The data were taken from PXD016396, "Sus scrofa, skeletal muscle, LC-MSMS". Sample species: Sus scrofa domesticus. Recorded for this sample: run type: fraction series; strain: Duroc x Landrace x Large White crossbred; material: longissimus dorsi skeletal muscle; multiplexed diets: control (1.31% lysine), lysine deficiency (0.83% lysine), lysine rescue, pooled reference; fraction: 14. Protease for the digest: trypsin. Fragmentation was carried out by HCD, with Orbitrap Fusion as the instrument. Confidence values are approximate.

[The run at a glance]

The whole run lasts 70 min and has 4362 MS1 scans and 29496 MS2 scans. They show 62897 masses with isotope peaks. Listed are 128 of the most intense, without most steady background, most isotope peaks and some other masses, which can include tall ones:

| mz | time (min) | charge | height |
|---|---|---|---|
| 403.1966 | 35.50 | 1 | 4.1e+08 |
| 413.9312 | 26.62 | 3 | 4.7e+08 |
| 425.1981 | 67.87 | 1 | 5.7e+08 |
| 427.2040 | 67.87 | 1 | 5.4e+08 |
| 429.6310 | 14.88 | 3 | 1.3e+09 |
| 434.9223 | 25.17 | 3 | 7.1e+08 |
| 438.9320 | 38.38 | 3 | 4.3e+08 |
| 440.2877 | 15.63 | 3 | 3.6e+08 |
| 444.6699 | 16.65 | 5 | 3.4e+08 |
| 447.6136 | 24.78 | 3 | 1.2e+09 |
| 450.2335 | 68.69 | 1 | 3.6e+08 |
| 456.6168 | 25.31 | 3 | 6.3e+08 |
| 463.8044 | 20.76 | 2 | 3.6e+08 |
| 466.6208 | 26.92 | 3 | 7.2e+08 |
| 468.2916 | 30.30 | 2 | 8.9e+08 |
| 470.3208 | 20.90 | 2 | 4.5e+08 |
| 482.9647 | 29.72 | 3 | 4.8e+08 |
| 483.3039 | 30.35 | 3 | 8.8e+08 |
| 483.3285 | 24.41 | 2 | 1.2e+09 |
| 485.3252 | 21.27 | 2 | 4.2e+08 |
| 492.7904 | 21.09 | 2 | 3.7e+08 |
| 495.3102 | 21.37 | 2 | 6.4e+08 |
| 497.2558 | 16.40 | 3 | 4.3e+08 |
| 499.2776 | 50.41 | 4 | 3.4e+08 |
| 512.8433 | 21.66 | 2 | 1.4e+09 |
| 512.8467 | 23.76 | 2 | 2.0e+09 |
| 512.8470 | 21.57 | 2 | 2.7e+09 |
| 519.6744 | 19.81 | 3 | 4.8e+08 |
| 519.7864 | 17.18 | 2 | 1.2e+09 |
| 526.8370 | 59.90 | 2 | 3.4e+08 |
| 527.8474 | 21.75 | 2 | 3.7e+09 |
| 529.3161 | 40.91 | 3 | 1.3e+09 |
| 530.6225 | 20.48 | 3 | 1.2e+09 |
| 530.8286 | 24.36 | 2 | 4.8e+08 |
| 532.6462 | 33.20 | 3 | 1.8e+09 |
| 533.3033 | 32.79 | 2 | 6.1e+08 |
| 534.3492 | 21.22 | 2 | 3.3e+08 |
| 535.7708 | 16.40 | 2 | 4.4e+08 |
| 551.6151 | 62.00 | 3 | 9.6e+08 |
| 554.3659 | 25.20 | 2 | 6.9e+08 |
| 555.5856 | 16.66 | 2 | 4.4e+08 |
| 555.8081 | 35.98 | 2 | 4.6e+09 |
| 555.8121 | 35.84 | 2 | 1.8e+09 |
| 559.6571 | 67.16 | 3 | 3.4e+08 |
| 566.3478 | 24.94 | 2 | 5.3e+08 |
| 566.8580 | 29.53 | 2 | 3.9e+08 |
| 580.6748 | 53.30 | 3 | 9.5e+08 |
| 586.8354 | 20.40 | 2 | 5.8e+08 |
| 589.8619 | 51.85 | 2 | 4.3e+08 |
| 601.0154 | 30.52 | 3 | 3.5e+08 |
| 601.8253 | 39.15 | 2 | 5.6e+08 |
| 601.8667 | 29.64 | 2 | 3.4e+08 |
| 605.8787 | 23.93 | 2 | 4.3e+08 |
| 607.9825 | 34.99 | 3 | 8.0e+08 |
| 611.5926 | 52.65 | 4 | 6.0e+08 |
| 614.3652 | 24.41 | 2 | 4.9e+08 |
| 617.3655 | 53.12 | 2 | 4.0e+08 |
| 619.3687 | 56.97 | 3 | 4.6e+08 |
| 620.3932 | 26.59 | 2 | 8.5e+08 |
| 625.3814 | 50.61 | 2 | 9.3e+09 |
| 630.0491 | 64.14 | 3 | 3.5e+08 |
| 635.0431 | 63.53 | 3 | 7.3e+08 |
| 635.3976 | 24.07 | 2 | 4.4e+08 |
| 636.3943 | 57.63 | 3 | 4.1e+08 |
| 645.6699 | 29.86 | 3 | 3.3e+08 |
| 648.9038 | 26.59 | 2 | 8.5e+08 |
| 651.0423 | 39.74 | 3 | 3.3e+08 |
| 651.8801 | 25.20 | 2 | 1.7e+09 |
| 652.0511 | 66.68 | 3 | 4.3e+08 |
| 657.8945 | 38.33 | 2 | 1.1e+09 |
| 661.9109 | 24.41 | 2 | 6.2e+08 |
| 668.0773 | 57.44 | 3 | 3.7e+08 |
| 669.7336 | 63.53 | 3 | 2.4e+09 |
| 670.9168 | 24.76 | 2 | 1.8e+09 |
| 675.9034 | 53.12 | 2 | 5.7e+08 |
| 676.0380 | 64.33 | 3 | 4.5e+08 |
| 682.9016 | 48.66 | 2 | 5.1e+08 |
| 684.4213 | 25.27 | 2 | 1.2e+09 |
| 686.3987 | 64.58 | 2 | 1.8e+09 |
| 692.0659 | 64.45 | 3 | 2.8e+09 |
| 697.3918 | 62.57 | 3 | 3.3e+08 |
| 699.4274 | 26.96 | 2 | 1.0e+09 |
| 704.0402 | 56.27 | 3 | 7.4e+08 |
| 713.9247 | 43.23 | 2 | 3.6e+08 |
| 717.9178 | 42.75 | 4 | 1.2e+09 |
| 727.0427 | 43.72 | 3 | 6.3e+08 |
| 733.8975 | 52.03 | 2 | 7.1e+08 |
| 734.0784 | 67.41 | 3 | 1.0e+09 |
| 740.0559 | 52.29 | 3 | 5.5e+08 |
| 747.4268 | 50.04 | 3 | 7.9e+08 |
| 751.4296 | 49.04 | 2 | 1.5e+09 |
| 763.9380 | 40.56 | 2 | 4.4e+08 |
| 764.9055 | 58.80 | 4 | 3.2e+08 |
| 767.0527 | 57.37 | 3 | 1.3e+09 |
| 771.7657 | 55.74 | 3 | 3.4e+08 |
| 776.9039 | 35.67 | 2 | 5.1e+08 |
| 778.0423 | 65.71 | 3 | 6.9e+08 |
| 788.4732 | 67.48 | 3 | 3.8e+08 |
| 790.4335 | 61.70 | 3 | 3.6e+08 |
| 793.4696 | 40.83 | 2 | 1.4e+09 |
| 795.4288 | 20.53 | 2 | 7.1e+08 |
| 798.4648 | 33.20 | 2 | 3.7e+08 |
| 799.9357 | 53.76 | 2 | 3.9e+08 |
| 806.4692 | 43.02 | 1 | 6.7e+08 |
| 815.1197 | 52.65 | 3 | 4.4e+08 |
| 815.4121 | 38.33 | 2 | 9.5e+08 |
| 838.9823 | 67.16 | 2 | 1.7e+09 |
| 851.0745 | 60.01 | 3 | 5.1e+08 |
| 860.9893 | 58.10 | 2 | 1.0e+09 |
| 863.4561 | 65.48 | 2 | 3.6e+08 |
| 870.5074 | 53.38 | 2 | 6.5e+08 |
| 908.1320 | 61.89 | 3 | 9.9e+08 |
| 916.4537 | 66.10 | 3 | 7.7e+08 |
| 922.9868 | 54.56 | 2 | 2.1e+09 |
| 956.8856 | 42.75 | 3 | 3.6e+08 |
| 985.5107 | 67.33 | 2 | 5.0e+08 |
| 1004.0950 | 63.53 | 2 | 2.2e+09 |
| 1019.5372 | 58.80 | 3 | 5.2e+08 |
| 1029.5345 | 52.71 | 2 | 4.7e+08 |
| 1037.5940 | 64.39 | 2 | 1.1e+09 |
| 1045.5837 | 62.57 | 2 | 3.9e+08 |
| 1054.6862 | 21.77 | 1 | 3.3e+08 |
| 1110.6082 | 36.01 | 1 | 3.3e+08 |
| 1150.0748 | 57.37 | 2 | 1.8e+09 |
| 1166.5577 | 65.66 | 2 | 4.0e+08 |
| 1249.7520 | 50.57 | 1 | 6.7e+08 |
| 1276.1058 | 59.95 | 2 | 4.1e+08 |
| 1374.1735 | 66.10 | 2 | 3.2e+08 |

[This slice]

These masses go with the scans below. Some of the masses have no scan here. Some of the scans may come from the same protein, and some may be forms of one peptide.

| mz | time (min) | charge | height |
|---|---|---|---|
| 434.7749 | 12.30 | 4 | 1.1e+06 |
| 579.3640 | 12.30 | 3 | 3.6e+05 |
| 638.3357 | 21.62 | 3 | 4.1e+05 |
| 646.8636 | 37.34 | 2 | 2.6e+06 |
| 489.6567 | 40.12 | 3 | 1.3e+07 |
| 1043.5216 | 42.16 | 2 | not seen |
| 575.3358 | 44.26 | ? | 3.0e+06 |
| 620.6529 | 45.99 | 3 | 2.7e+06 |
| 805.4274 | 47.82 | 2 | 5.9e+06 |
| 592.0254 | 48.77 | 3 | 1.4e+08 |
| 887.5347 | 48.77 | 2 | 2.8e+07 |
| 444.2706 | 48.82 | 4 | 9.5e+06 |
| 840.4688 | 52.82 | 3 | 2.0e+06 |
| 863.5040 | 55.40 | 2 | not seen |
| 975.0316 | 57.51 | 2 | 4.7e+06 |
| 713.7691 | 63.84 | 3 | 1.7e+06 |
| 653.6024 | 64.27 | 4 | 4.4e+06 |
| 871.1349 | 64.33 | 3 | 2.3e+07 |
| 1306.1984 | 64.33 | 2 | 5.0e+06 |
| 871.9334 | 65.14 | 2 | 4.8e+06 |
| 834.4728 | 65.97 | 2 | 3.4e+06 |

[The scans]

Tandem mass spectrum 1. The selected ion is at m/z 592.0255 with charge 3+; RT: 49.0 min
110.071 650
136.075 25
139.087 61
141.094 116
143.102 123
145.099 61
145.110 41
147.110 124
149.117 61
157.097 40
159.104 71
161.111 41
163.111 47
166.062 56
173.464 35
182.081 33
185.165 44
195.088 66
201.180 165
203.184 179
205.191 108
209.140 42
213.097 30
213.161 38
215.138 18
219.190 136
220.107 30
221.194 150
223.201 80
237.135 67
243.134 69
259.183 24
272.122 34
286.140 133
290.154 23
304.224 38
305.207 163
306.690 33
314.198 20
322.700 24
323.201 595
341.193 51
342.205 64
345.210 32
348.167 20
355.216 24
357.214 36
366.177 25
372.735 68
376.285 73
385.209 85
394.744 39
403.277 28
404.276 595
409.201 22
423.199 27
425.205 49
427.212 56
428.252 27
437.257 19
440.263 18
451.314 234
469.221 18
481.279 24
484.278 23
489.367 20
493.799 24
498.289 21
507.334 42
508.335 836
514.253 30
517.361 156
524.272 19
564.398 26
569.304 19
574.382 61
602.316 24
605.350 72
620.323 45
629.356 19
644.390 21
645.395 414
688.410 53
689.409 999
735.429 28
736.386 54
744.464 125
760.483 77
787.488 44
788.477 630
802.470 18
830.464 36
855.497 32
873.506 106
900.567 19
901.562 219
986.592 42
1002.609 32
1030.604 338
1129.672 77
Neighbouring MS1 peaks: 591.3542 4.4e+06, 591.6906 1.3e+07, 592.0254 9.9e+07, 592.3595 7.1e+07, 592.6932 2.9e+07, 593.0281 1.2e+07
Peak identities: 110.071: H immonium | 185.165: int. VI-CO | 195.088: int. HG | 209.140: int. VH-CO | 213.161: int. VI | 215.138: int. IE-CO | 237.135: int. VH | 243.134: int. IE | 272.122: int. GDV | 286.140: int. LGD | 323.201: y3++ | 348.167: int. EVH-H2O | 366.177: int. EVH | 372.735: y4++ | 376.285: a1+ | 404.276: b1+ | 423.199: int. EVHG | 428.252: y5-H2O++ | 437.257: y5++ | 451.314: y1+ | 489.367: a2+ | 493.799: y6++ | 508.335: y2+ | 517.361: b2+ | 574.382: b3+ | 629.356: y9++ | 645.395: y3+ | 689.409: b4+ | 744.464: y4+ | 760.483: a5+ | 788.477: b5+ | 855.497: y5-H2O+ | 873.506: y5+ | 901.562: b6+ | 986.592: y6+ | 1002.609: a7+ | 1030.604: b7+ | 1129.672: b8+
Peptide: [iTRAQ8plex]-VLGDVIEVHGK[iTRAQ8plex]
ID confidence: 99%
Other contenders: none found
Source protein: Alpha-crystallin B chain (CRYAB, Q7M2W6)

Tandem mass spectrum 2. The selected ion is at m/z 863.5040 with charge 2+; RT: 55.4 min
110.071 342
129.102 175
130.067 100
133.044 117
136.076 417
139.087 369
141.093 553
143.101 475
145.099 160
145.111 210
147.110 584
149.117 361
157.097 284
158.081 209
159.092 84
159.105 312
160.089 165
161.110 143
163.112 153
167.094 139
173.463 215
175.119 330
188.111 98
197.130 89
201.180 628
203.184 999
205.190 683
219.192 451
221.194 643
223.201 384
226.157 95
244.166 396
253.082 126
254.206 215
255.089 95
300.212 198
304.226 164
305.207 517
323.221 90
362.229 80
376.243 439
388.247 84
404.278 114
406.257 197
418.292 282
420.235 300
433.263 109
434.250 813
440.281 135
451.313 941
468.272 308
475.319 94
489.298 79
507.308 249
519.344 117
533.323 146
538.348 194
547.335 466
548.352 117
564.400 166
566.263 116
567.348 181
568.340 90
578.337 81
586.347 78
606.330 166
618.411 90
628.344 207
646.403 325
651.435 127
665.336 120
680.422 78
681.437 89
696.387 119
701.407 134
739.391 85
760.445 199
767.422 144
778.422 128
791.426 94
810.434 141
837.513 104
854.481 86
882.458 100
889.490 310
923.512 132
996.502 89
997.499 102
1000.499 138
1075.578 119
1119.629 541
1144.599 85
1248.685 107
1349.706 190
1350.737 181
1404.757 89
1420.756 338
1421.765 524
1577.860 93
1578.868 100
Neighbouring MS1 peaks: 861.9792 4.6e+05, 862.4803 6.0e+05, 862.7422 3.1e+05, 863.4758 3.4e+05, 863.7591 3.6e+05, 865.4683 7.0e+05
Peak identities: 159.092: W immonium | 406.257: a1+ | 434.250: b1+ | 451.313: y1+ | 519.344: a2+ | 547.335: b2+ | 564.400: y2+ | 618.411: a3+ | 646.403: b3+ | 651.435: y3+ | 760.445: b4+ | 837.513: y4+ | 854.481: parent-H2O++ | 889.490: b5+ | 1075.578: b6+ | 1144.599: b7-H2O+
Peptide: [iTRAQ8plex]-ELVNEWSLK[iTRAQ8plex]
ID confidence: 99%
Other contenders: none found
Source protein: Charged multivesicular body protein 3 (A0A8D1F7E5)

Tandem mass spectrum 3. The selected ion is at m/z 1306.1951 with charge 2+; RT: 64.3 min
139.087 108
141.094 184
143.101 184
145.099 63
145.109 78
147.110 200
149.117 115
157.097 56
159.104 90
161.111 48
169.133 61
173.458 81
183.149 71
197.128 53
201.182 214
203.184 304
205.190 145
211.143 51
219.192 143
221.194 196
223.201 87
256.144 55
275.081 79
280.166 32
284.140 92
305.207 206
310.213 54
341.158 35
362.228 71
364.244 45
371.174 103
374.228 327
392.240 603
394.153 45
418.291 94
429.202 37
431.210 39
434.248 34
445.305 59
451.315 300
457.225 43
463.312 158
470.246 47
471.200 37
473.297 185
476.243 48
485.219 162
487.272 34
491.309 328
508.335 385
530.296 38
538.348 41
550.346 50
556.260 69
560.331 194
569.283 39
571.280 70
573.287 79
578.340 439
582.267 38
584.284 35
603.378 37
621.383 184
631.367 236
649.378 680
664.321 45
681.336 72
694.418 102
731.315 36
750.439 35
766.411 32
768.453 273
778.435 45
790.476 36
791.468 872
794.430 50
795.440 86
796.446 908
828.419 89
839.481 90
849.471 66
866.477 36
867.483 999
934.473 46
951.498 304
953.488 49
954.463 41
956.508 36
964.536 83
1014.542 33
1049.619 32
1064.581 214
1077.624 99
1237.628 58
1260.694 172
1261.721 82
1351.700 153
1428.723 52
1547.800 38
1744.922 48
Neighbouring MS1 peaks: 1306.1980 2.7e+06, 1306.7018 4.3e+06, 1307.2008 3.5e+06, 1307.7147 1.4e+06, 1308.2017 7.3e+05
Peak identities: 169.133: int. PV-CO | 183.149: int. PI-CO | 197.128: int. PV | 211.143: int. PI | 256.144: int. PW-CO | 275.081: int. C[Carbamidomethyl]N | 284.140: int. PW | 310.213: int. PVL | 341.158: int. PWG | 364.244: a1+ | 371.174: int. PIC[Carbamidomethyl] | 392.240: b1+ | 451.315: y1+ | 463.312: a2+ | 471.200: int. C[Carbamidomethyl]NPV | 473.297: b2-H2O+ | 485.219: int. PIC[Carbamidomethyl]N | 491.309: b2+ | 508.335: y2+ | 550.346: a3+ | 560.331: b3-H2O+ | 578.340: b3+ | 582.267: int. PIC[Carbamidomethyl]NP | 621.383: a4+ | 631.367: b4-H2O+ | 649.378: b4+ | 681.336: int. PIC[Carbamidomethyl]NPV | 694.418: y3+ | 768.453: a5+ | 778.435: b5-H2O+ | 791.468: y4+ | 796.446: b5+ | 849.471: b6-H2O+ | 867.483: b6+ | 934.473: y5-NH3+ | 951.498: y5+ | 964.536: b7+ | 1049.619: a8+ | 1064.581: y6+ | 1077.624: b8+ | 1260.694: y8+ | 1351.700: b10+ | 1547.800: b12+ | 1744.922: y12+
Peptide: [iTRAQ8plex]-SVSAFAPIC[Carbamidomethyl]NPVLC[Carbamidomethyl]PWGK[iTRAQ8plex]
ID confidence: 99%
Other contenders: none found
Source protein: S-formylglutathione hydrolase (ESD, Q9GJT2)

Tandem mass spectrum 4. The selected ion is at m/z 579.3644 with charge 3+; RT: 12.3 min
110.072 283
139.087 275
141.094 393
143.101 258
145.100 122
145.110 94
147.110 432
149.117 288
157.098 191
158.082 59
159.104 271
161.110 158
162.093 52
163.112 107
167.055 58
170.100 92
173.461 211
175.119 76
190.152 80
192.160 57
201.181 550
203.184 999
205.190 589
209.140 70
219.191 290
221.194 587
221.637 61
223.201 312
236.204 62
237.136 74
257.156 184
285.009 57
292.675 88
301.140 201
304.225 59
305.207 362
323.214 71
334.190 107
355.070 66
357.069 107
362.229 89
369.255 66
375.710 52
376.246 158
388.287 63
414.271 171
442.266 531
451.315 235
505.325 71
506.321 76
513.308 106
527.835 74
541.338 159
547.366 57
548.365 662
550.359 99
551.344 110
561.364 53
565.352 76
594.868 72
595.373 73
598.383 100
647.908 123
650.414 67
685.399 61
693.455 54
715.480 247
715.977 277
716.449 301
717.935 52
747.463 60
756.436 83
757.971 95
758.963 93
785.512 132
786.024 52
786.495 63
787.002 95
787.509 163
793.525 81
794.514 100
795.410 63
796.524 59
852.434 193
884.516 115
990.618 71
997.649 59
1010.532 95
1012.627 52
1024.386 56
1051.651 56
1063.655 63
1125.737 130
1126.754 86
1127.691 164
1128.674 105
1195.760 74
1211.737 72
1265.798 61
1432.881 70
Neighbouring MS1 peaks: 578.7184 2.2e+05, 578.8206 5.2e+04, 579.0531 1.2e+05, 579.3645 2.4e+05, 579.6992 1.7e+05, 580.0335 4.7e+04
Peak identities: 110.072: H immonium | 221.637: b1++ | 414.271: a1+ | 442.266: b1+ | 451.315: y1+ | 541.338: b2+ | 548.365: y2+ | 594.868: b5++ | 595.373: b5++ iso1 | 598.383: y5++ | 647.908: y6++ | 756.436: b4+ | 1195.760: y5+
Peptide: [iTRAQ8plex]-HVSQK[iTRAQ8plex]PK[iTRAQ8plex]
ID confidence: 95%
Other contenders: none found
Source protein: PRKCSH beta subunit of glucosidase II (PRKCSH, A0A8D1B299)

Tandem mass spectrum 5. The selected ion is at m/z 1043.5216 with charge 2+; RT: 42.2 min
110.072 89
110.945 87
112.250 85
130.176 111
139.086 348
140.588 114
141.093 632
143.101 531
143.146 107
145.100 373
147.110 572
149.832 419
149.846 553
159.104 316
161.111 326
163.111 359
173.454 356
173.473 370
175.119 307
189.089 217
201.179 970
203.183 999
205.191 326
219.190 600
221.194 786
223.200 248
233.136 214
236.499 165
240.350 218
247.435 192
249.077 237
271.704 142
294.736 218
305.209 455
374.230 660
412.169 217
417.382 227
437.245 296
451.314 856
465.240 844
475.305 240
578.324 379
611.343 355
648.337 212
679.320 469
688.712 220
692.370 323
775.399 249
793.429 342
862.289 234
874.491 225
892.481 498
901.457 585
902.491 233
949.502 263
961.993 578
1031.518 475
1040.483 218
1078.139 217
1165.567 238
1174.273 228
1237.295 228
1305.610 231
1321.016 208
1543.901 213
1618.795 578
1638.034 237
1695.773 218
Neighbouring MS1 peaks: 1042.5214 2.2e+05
Peak identities: none made
Peptide: no confident match

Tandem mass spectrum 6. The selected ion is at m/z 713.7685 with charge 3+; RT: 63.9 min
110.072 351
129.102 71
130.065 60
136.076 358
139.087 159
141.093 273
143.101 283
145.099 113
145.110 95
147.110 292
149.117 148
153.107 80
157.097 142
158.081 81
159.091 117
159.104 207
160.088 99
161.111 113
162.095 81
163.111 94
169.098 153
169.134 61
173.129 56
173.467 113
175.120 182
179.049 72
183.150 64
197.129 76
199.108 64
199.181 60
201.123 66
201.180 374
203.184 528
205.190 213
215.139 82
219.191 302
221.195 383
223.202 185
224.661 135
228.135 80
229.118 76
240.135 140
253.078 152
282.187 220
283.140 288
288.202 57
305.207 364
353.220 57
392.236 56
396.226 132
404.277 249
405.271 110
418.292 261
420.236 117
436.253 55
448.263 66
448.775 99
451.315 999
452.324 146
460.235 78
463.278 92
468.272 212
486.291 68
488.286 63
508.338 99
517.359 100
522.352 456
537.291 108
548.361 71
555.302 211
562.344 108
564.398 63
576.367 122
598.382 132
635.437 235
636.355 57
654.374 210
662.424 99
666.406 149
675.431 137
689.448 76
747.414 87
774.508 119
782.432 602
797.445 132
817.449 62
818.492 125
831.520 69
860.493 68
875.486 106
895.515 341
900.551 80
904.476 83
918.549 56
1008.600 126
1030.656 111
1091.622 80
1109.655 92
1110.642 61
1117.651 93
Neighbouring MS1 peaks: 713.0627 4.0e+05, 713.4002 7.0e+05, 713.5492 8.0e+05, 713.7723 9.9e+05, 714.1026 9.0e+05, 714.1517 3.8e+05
Peak identities: 136.076: Y immonium | 283.140: int. PAN | 451.315: y1+ | 468.272: b1+ | 522.352: y2+ | 537.291: b2-H2O+ | 555.302: b2+ | 635.437: y3+ | 636.355: b3-H2O+ | 654.374: b3+ | 782.432: b4+ | 895.515: b5+ | 1008.600: b6+ | 1030.656: y7+ | 1091.622: b7-H2O+ | 1109.655: b7+
Peptide: [iTRAQ8plex]-YSVQLLTPANLLAK[iTRAQ8plex]
ID confidence: 99%
Other contenders: none found
Source protein: RuvB-like helicase (RUVBL1, A0A8D1WY77)

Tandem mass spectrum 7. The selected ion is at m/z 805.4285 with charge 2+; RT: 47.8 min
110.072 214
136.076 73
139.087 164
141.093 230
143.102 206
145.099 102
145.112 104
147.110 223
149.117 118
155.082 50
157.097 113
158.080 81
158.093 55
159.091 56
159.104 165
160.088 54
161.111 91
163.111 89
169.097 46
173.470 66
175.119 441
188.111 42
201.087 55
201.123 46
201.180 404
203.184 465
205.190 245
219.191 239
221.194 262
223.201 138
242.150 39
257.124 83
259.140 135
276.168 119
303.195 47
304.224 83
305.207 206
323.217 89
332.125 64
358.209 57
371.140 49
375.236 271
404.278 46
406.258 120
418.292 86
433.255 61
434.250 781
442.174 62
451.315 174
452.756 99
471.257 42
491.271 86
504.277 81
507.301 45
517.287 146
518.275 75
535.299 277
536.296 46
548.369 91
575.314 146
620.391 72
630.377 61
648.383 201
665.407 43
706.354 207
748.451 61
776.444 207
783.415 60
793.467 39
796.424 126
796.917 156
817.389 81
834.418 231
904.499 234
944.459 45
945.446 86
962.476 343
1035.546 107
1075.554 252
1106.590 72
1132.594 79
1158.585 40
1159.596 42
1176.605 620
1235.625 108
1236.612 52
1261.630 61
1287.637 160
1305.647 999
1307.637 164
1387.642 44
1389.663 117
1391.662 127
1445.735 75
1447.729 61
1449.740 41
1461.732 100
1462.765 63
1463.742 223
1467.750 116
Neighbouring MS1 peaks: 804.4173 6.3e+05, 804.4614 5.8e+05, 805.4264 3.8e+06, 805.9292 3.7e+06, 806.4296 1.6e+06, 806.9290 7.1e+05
Peak identities: 158.093: y1-NH3+ | 175.119: y1+ | 201.087: int. AE | 201.123: int. VT | 242.150: int. LQ | 257.124: int. QQ | 259.140: y2-NH3+ | 276.168: y2+ | 332.125: int. MAE | 358.209: y3-NH3+ | 375.236: y3+ | 406.258: a1+ | 434.250: b1+ | 471.257: int. TLQQ | 504.277: y4+ | 507.301: a2+ | 517.287: b2-H2O+ | 535.299: b2+ | 575.314: y5+ | 620.391: a3+ | 630.377: b3-H2O+ | 648.383: b3+ | 706.354: y6+ | 748.451: a4+ | 776.444: b4+ | 796.424: parent-H2O++ | 796.917: parent-NH3++ | 817.389: y7-NH3+ | 834.418: y7+ | 904.499: b5+ | 944.459: y8-H2O+ | 945.446: y8-NH3+ | 962.476: y8+ | 1035.546: b6+ | 1075.554: y9+ | 1106.590: b7+ | 1158.585: y10-H2O+ | 1159.596: y10-H2O+ iso1 | 1176.605: y10+ | 1235.625: b8+
Peptide: [iTRAQ8plex]-ETLQQMAEVTR
ID confidence: 99%
Other contenders: none found
Source protein: PRKCSH beta subunit of glucosidase II (PRKCSH, A0A8D1B299)

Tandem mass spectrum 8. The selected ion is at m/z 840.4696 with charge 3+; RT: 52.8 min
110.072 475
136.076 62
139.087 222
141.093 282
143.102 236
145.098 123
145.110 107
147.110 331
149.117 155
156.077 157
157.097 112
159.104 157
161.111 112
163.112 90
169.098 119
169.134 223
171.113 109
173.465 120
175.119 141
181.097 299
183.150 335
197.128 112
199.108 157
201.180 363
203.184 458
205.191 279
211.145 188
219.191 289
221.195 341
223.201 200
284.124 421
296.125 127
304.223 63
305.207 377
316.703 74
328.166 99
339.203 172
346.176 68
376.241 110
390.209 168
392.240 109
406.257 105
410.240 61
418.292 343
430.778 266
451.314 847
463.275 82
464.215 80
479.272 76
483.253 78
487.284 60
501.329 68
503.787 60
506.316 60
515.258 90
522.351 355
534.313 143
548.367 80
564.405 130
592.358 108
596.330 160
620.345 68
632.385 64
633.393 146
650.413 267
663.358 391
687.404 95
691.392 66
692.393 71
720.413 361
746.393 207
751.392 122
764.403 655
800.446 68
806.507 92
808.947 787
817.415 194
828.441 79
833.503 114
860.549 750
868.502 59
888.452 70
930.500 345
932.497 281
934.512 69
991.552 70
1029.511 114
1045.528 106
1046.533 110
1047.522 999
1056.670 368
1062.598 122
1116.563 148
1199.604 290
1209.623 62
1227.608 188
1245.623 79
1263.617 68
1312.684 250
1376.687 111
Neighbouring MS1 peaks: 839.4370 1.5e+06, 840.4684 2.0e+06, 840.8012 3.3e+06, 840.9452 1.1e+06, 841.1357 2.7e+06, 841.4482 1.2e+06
Peak identities: 284.124: int. PAD | 328.166: int. PTF-H2O | 339.203: int. PIQ | 346.176: int. PTF | 406.257: b1+ | 410.240: int. PIQA | 430.778: y5++ | 451.314: y1+ | 463.275: b2+ | 506.316: a3+ | 522.351: y2+ | 534.313: b3+ | 633.393: y3-NH3+ | 650.413: y3+ | 663.358: b4+ | 746.393: b5-H2O+ | 764.403: b5+ | 860.549: y5+ | 932.497: b7+ | 1029.511: b8-H2O+ | 1047.522: b8+ | 1056.670: y7+ | 1227.608: b10-H2O+ | 1245.623: b10+
Peptide: [iTRAQ8plex]-TGAETPADPTFAPVPIQAK[iTRAQ8plex]
ID confidence: 99%
Other contenders: none found
Source protein: Angiotensinogen (A0A8D1T6P0)

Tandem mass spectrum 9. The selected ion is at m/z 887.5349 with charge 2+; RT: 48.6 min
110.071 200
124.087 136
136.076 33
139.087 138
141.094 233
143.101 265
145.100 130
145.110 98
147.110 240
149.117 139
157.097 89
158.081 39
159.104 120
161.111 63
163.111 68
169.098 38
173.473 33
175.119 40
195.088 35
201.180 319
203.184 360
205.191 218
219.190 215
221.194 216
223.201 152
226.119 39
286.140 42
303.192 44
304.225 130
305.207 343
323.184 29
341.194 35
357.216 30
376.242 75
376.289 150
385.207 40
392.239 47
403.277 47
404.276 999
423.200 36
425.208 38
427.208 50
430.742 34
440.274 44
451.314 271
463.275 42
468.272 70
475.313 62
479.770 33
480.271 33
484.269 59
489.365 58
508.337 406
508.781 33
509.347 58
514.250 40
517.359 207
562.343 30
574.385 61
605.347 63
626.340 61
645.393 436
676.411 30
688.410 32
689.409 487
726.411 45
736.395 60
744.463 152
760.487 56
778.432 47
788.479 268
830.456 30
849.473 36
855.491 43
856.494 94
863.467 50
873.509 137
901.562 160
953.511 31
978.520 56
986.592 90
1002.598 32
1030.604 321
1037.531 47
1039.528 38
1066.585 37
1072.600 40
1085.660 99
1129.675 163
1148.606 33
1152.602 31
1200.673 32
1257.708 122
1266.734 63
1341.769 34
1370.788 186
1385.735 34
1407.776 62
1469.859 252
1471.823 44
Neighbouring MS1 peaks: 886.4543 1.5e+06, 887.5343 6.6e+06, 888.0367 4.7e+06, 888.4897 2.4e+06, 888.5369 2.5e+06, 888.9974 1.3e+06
Same neutral mass as scan 1, in a different charge state and at about the same time. Shared peaks include scan 1's b7+, b8+, y1+, y2+, y3+, y4+, y5+ and y6+.
Peak identities: 110.071: H immonium | 195.088: int. HG | 286.140: int. LGD | 376.289: a1+ | 385.207: int. LGDV | 404.276: b1+ | 451.314: y1+ | 489.365: a2+ | 508.337: y2+ | 517.359: b2+ | 574.385: b3+ | 645.393: y3+ | 689.409: b4+ | 744.463: y4+ | 760.487: a5+ | 788.479: b5+ | 855.491: y5-H2O+ | 856.494: y5-NH3+ | 873.509: y5+ | 901.562: b6+ | 986.592: y6+ | 1030.604: b7+ | 1085.660: y7+ | 1129.675: b8+ | 1200.673: y8+ | 1257.708: y9+ | 1266.734: b9+ | 1370.788: y10+
Peptide: [iTRAQ8plex]-VLGDVIEVHGK[iTRAQ8plex]
ID confidence: 99%
Other contenders: none found
Source protein: Alpha-crystallin B chain (CRYAB, Q7M2W6)

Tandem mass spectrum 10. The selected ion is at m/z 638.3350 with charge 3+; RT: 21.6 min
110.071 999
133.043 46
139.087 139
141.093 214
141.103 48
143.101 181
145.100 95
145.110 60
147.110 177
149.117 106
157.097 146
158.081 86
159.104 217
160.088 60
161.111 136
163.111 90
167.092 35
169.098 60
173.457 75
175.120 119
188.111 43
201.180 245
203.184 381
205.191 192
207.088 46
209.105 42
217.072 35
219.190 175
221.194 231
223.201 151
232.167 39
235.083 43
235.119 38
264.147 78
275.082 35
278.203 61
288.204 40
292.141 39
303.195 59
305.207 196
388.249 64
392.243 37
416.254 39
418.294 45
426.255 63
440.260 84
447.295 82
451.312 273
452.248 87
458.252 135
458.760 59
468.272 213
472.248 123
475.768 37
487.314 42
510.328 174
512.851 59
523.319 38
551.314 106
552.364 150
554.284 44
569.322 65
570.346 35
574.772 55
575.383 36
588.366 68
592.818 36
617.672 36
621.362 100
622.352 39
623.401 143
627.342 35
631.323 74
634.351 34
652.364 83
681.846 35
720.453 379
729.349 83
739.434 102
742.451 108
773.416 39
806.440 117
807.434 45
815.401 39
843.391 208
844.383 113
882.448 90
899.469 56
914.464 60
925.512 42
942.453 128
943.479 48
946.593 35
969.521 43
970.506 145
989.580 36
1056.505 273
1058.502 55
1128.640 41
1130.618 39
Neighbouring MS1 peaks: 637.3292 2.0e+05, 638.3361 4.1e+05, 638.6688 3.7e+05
Peak identities: 110.071: H immonium | 133.043: C(cam) immonium | 303.195: y3-H2O++ | 451.312: y1+ | 468.272: b1+ | 551.314: b2-H2O+ | 552.364: y2+ | 569.322: b2+ | 623.401: y3+ | 720.453: y4+ | 729.349: b3+ | 815.401: a4+ | 843.391: b4+ | 914.464: a5+ | 942.453: b5+ | 1056.505: b6+
Peptide: [iTRAQ8plex]-YTC[Carbamidomethyl]NVNHPATK[iTRAQ8plex]
ID confidence: 90%
Other contenders: none found
Source protein: IgG heavy chian constant region (IGHG5-2, K7ZRJ9)

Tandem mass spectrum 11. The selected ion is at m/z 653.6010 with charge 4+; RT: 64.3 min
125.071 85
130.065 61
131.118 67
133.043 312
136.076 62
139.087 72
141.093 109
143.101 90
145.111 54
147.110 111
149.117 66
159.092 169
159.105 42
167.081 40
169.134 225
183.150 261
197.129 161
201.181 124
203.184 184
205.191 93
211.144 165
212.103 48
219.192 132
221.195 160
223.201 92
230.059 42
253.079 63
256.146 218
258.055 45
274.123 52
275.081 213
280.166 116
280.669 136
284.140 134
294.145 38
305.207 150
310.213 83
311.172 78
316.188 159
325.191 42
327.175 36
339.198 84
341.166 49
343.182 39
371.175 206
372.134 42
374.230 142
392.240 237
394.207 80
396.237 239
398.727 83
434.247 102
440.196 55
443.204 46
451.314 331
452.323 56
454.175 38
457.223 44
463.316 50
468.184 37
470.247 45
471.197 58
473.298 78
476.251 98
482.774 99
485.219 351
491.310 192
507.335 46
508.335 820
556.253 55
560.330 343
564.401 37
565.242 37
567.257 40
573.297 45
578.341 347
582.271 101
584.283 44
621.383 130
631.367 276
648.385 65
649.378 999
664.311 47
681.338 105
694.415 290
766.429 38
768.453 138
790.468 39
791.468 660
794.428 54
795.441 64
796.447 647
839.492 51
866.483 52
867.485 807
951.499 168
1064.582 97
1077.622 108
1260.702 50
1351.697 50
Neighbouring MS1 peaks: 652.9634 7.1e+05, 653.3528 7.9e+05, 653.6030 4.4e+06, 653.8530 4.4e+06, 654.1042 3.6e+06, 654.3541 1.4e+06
Same neutral mass as scan 3, at another charge and at about the same time. Recurring here: that scan's b10+, y1+, y2+, y3+, y4+, y5+, y6+ and y8+.
Peak identities: 133.043: C(cam) immonium | 159.092: W immonium | 169.134: int. PV-CO | 183.150: int. PI-CO | 197.129: int. PV | 211.144: int. PI | 212.103: int. NP | 256.146: int. PW-CO | 274.123: int. IC[Carbamidomethyl] | 275.081: int. C[Carbamidomethyl]N | 284.140: int. PW | 310.213: int. PVL | 311.172: int. NPV | 339.198: y3-NH3++ | 371.175: int. PIC[Carbamidomethyl] | 372.134: int. C[Carbamidomethyl]NP | 392.240: b1+ | 396.237: y4++ | 451.314: y1+ | 463.316: a2+ | 471.197: int. C[Carbamidomethyl]NPV | 473.298: b2-H2O+ | 476.251: y5++ | 485.219: int. PIC[Carbamidomethyl]N | 491.310: b2+ | 508.335: y2+ | 560.330: b3-H2O+ | 578.341: b3+ | 582.271: int. PIC[Carbamidomethyl]NP | 621.383: a4+ | 631.367: b4-H2O+ | 649.378: b4+ | 681.338: int. PIC[Carbamidomethyl]NPV | 694.415: y3+ | 768.453: a5+ | 791.468: y4+ | 796.447: b5+ | 839.492: a6+ | 867.485: b6+ | 951.499: y5+ | 1064.582: y6+ | 1077.622: b8+ | 1260.702: y8+ | 1351.697: b10+
Peptide: [iTRAQ8plex]-SVSAFAPIC[Carbamidomethyl]NPVLC[Carbamidomethyl]PWGK[iTRAQ8plex]
ID confidence: 99%
Other contenders: none found
Source protein: S-formylglutathione hydrolase (ESD, Q9GJT2)

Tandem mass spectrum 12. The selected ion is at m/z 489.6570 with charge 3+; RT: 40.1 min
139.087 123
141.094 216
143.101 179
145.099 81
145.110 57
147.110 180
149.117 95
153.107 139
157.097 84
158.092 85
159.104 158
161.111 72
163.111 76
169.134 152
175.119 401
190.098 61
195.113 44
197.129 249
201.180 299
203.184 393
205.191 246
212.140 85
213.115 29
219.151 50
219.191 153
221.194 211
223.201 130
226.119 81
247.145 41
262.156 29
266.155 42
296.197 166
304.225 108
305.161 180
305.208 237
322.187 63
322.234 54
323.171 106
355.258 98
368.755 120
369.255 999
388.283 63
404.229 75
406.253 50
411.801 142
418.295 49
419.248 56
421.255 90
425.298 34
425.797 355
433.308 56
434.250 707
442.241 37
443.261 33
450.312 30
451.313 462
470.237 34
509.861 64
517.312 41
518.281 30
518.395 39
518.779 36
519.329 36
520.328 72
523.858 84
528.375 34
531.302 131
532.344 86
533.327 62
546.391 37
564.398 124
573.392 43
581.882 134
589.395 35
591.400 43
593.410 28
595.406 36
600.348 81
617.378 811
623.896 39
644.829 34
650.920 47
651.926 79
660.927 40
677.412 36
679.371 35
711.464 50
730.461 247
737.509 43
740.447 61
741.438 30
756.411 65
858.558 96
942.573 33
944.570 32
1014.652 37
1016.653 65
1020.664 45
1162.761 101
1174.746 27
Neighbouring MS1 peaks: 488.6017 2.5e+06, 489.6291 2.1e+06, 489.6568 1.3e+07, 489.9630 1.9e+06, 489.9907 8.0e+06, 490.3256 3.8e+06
Peak identities: 158.092: y1-NH3+ | 175.119: y1+ | 296.197: int. PVV | 305.161: y2-NH3+ | 322.187: y2+ | 369.255: b1++ | 404.229: y3-NH3+ | 421.255: y3+ | 425.797: b2++ | 443.261: int. PVVF | 520.328: y4+ | 523.858: b4++ | 564.398: b5-H2O++ | 573.392: b5++ | 600.348: y5-NH3+ | 617.378: y5+ | 730.461: y6+ | 737.509: b1+
Peptide: [iTRAQ8plex]-K[iTRAQ8plex]IPVVFR
ID confidence: 99%
Other contenders: none found
Source protein: S-formylglutathione hydrolase (ESD, Q9GJT2)

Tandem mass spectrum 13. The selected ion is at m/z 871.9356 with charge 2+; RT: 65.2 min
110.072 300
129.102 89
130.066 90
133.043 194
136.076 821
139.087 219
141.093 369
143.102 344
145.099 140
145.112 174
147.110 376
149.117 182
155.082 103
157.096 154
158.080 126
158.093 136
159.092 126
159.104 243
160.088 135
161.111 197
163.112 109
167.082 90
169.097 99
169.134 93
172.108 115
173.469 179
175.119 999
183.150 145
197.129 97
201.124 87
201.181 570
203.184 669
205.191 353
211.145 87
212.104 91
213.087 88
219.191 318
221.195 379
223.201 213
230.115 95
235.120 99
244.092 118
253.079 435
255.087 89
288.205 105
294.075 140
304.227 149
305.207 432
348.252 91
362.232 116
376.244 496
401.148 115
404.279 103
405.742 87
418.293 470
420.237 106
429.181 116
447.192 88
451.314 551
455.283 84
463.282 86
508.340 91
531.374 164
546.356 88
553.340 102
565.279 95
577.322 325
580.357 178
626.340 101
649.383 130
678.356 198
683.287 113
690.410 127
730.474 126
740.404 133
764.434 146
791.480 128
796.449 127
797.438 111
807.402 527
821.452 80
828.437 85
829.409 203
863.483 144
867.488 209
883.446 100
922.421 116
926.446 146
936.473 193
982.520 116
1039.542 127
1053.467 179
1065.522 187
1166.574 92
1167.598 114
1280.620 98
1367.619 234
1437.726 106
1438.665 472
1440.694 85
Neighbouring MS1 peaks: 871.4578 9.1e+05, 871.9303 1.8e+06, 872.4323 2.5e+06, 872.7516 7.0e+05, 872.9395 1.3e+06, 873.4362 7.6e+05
Peak identities: 158.093: y1-NH3+ | 175.119: y1+ | 348.252: a1+ | 376.244: b1+ | 463.282: b2+ | 565.279: y4+ | 577.322: b3+ | 678.356: y5+ | 690.410: b4+ | 807.402: y6+ | 821.452: b5+ | 922.421: y7+ | 936.473: b6+ | 1053.467: y8+ | 1065.522: b7+ | 1166.574: y9+ | 1367.619: y11+
Peptide: [iTRAQ8plex]-ASNIMDELFQDR
ID confidence: 99%
Other contenders: none found
Source protein: Clusterin (CLU, Q29549)

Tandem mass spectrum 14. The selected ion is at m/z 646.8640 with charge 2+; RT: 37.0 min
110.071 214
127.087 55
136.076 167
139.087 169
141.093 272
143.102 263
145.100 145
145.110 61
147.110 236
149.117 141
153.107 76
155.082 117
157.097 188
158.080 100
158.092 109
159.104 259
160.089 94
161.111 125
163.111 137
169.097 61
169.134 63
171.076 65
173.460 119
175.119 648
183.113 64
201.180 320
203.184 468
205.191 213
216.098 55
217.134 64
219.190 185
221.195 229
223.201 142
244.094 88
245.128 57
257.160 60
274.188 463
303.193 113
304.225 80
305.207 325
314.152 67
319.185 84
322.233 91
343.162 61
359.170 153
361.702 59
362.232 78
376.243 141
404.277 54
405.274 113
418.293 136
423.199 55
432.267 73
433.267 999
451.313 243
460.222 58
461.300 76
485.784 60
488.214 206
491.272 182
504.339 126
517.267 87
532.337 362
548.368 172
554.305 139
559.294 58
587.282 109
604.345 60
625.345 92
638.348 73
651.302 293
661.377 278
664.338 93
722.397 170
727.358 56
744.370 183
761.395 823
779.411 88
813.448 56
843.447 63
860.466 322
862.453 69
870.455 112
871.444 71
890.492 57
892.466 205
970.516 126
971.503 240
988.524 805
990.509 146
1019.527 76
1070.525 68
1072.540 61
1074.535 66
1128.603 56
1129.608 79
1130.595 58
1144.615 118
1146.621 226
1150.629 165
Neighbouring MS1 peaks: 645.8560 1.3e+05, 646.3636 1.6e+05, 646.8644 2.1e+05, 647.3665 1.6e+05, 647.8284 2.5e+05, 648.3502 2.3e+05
Peak identities: 158.092: y1-NH3+ | 175.119: y1+ | 257.160: y2-NH3+ | 274.188: y2+ | 343.162: int. NEV | 359.170: int. PFN | 405.274: a1+ | 433.267: b1+ | 488.214: int. PFNE | 504.339: a2+ | 517.267: y4+ | 532.337: b2+ | 587.282: int. PFNEV | 638.348: parent-NH3++ | 664.338: y5+ | 744.370: y6-NH3+ | 761.395: y6+ | 843.447: y7-NH3+ | 860.466: y7+ | 890.492: b5+ | 1019.527: b6+
Peptide: [iTRAQ8plex]-QVPFNEVR
ID confidence: 99%
Other contenders: none found
Source protein: RNA-binding protein FXR1 (FXR1, A0A8D1A521)

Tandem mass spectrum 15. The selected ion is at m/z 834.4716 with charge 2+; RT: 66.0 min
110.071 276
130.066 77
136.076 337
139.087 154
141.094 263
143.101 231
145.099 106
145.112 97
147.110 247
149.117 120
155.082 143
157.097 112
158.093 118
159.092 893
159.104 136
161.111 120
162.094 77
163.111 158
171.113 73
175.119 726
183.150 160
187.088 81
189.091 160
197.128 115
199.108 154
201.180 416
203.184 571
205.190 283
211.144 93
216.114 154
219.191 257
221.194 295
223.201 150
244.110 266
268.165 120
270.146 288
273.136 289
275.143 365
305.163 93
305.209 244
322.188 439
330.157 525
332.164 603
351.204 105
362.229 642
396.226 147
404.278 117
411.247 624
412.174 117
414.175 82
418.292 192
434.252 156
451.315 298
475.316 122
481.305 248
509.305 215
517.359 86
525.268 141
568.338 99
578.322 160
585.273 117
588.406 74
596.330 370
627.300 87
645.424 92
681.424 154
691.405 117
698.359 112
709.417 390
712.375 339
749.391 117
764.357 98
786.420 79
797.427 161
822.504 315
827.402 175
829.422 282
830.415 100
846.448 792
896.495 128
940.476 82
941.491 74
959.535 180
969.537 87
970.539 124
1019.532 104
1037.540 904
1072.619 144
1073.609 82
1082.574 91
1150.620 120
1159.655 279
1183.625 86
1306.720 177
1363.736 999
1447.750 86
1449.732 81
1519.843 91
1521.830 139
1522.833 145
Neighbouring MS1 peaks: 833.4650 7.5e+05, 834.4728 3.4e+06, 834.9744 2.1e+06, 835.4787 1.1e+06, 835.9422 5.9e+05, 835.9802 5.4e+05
Peak identities: 158.093: y1-NH3+ | 175.119: y1+ | 268.165: int. LPG | 305.163: y2-NH3+ | 322.188: y2+ | 362.229: b1+ | 396.226: int. PGLQ | 481.305: a2+ | 509.305: b2+ | 525.268: int. PGLQE | 568.338: a3+ | 578.322: b3-H2O+ | 596.330: b3+ | 681.424: a4+ | 691.405: b4-H2O+ | 709.417: b4+ | 749.391: y6+ | 822.504: b5+ | 829.422: y7-NH3+ | 846.448: y7+ | 959.535: y8+ | 1072.619: y9+ | 1159.655: y10+ | 1306.720: y11+
Peptide: [iTRAQ8plex]-GFSLLPGLQEFR
ID confidence: 99%
Other contenders: none found
Source protein: Angiotensinogen (A0A8D1T6P0)

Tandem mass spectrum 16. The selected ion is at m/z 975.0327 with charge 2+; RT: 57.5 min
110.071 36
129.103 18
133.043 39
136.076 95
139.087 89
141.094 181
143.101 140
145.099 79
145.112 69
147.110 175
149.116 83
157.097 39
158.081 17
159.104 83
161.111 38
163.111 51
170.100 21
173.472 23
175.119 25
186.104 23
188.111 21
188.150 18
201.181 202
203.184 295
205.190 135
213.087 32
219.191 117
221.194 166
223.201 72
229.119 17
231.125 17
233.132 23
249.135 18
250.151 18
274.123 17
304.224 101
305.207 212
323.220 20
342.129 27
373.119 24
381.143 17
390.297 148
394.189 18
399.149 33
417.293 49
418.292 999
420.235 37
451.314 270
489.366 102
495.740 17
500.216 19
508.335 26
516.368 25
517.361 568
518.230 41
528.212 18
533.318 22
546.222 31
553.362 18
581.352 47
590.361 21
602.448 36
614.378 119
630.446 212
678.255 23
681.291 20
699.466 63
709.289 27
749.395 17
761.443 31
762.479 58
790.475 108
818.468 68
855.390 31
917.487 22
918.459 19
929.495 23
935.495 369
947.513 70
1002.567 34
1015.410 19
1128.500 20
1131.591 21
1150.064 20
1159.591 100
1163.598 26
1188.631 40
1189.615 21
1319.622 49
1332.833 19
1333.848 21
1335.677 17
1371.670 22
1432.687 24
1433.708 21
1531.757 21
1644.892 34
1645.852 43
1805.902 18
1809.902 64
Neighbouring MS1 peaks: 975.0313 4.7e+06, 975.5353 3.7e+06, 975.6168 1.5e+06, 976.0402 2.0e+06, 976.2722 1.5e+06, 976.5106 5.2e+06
Peak identities: 133.043: C(cam) immonium | 136.076: Y immonium | 213.087: int. PD | 342.129: int. PDE | 390.297: a1+ | 399.149: int. PDEG | 418.292: b1+ | 451.314: y1+ | 489.366: a2+ | 517.361: b2+ | 602.448: a3+ | 614.378: y2+ | 630.446: b3+ | 761.443: y3+ | 762.479: a4+ | 790.475: b4+ | 818.468: y4+ | 929.495: y5-H2O+ | 947.513: y5+ | 1002.567: b6+ | 1131.591: b7+ | 1159.591: y7+ | 1188.631: b8+ | 1319.622: y8+ | 1335.677: b9+ | 1432.687: y9+ | 1531.757: y10+
Peptide: [iTRAQ8plex]-LVIC[Carbamidomethyl]PDEGFYK[iTRAQ8plex]
ID confidence: 99%
Other contenders: none found
Source protein: NEDD8-conjugating enzyme UBC12 (UBE2M, A0A287BNE4)

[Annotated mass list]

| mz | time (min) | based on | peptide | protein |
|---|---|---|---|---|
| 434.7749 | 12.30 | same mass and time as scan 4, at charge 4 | [iTRAQ8plex]-HVSQK[iTRAQ8plex]PK[iTRAQ8plex] | PRKCSH |
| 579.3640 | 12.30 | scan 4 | [iTRAQ8plex]-HVSQK[iTRAQ8plex]PK[iTRAQ8plex] | PRKCSH |
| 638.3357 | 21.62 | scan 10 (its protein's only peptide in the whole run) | [iTRAQ8plex]-YTC[Carbamidomethyl]NVNHPATK[iTRAQ8plex] | IGHG5-2 (rests on one peptide) |
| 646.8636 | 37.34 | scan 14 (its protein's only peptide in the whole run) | [iTRAQ8plex]-QVPFNEVR | FXR1 (rests on one peptide) |
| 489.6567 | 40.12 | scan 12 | [iTRAQ8plex]-K[iTRAQ8plex]IPVVFR | ESD |
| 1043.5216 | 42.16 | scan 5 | no label | - |
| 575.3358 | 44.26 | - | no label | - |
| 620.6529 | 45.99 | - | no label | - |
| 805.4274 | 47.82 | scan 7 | [iTRAQ8plex]-ETLQQMAEVTR | PRKCSH |
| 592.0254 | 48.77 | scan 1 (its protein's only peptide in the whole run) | [iTRAQ8plex]-VLGDVIEVHGK[iTRAQ8plex] | CRYAB (rests on one peptide) |
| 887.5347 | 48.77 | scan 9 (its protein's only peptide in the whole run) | [iTRAQ8plex]-VLGDVIEVHGK[iTRAQ8plex] | CRYAB (rests on one peptide) |
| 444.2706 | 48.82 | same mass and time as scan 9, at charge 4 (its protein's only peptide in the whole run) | [iTRAQ8plex]-VLGDVIEVHGK[iTRAQ8plex] | CRYAB (rests on one peptide) |
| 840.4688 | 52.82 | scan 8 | [iTRAQ8plex]-TGAETPADPTFAPVPIQAK[iTRAQ8plex] | Angiotensinogen (A0A8D1T6P0) |
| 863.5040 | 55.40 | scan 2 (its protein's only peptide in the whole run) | [iTRAQ8plex]-ELVNEWSLK[iTRAQ8plex] | Charged multivesicular body protein 3 (A0A8D1F7E5) (rests on one peptide) |
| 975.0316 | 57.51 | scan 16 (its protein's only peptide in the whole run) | [iTRAQ8plex]-LVIC[Carbamidomethyl]PDEGFYK[iTRAQ8plex] | UBE2M (rests on one peptide) |
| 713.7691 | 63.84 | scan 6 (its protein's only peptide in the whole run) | [iTRAQ8plex]-YSVQLLTPANLLAK[iTRAQ8plex] | RUVBL1 (rests on one peptide) |
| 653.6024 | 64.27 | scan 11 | [iTRAQ8plex]-SVSAFAPIC[Carbamidomethyl]NPVLC[Carbamidomethyl]PWGK[iTRAQ8plex] | ESD |
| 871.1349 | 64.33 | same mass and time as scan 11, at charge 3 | [iTRAQ8plex]-SVSAFAPIC[Carbamidomethyl]NPVLC[Carbamidomethyl]PWGK[iTRAQ8plex] | ESD |
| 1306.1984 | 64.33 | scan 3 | [iTRAQ8plex]-SVSAFAPIC[Carbamidomethyl]NPVLC[Carbamidomethyl]PWGK[iTRAQ8plex] | ESD |
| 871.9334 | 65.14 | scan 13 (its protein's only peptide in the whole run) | [iTRAQ8plex]-ASNIMDELFQDR | CLU (rests on one peptide) |
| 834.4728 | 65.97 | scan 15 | [iTRAQ8plex]-GFSLLPGLQEFR | Angiotensinogen (A0A8D1T6P0) |

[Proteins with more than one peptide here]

- Scans 3, 11 and 12: 2 peptides of S-formylglutathione hydrolase (ESD, Q9GJT2). These scans cover residues 168-185 and 247-253 of its 282 residues.
- Scans 4 and 7: 2 peptides of PRKCSH beta subunit of glucosidase II (PRKCSH, A0A8D1B299). These scans cover residues 124-134 and 441-447 of its 563 residues.
- Scans 8 and 15: 2 peptides of Angiotensinogen (A0A8D1T6P0). These scans cover residues 48-66 and 280-291 of its 531 residues.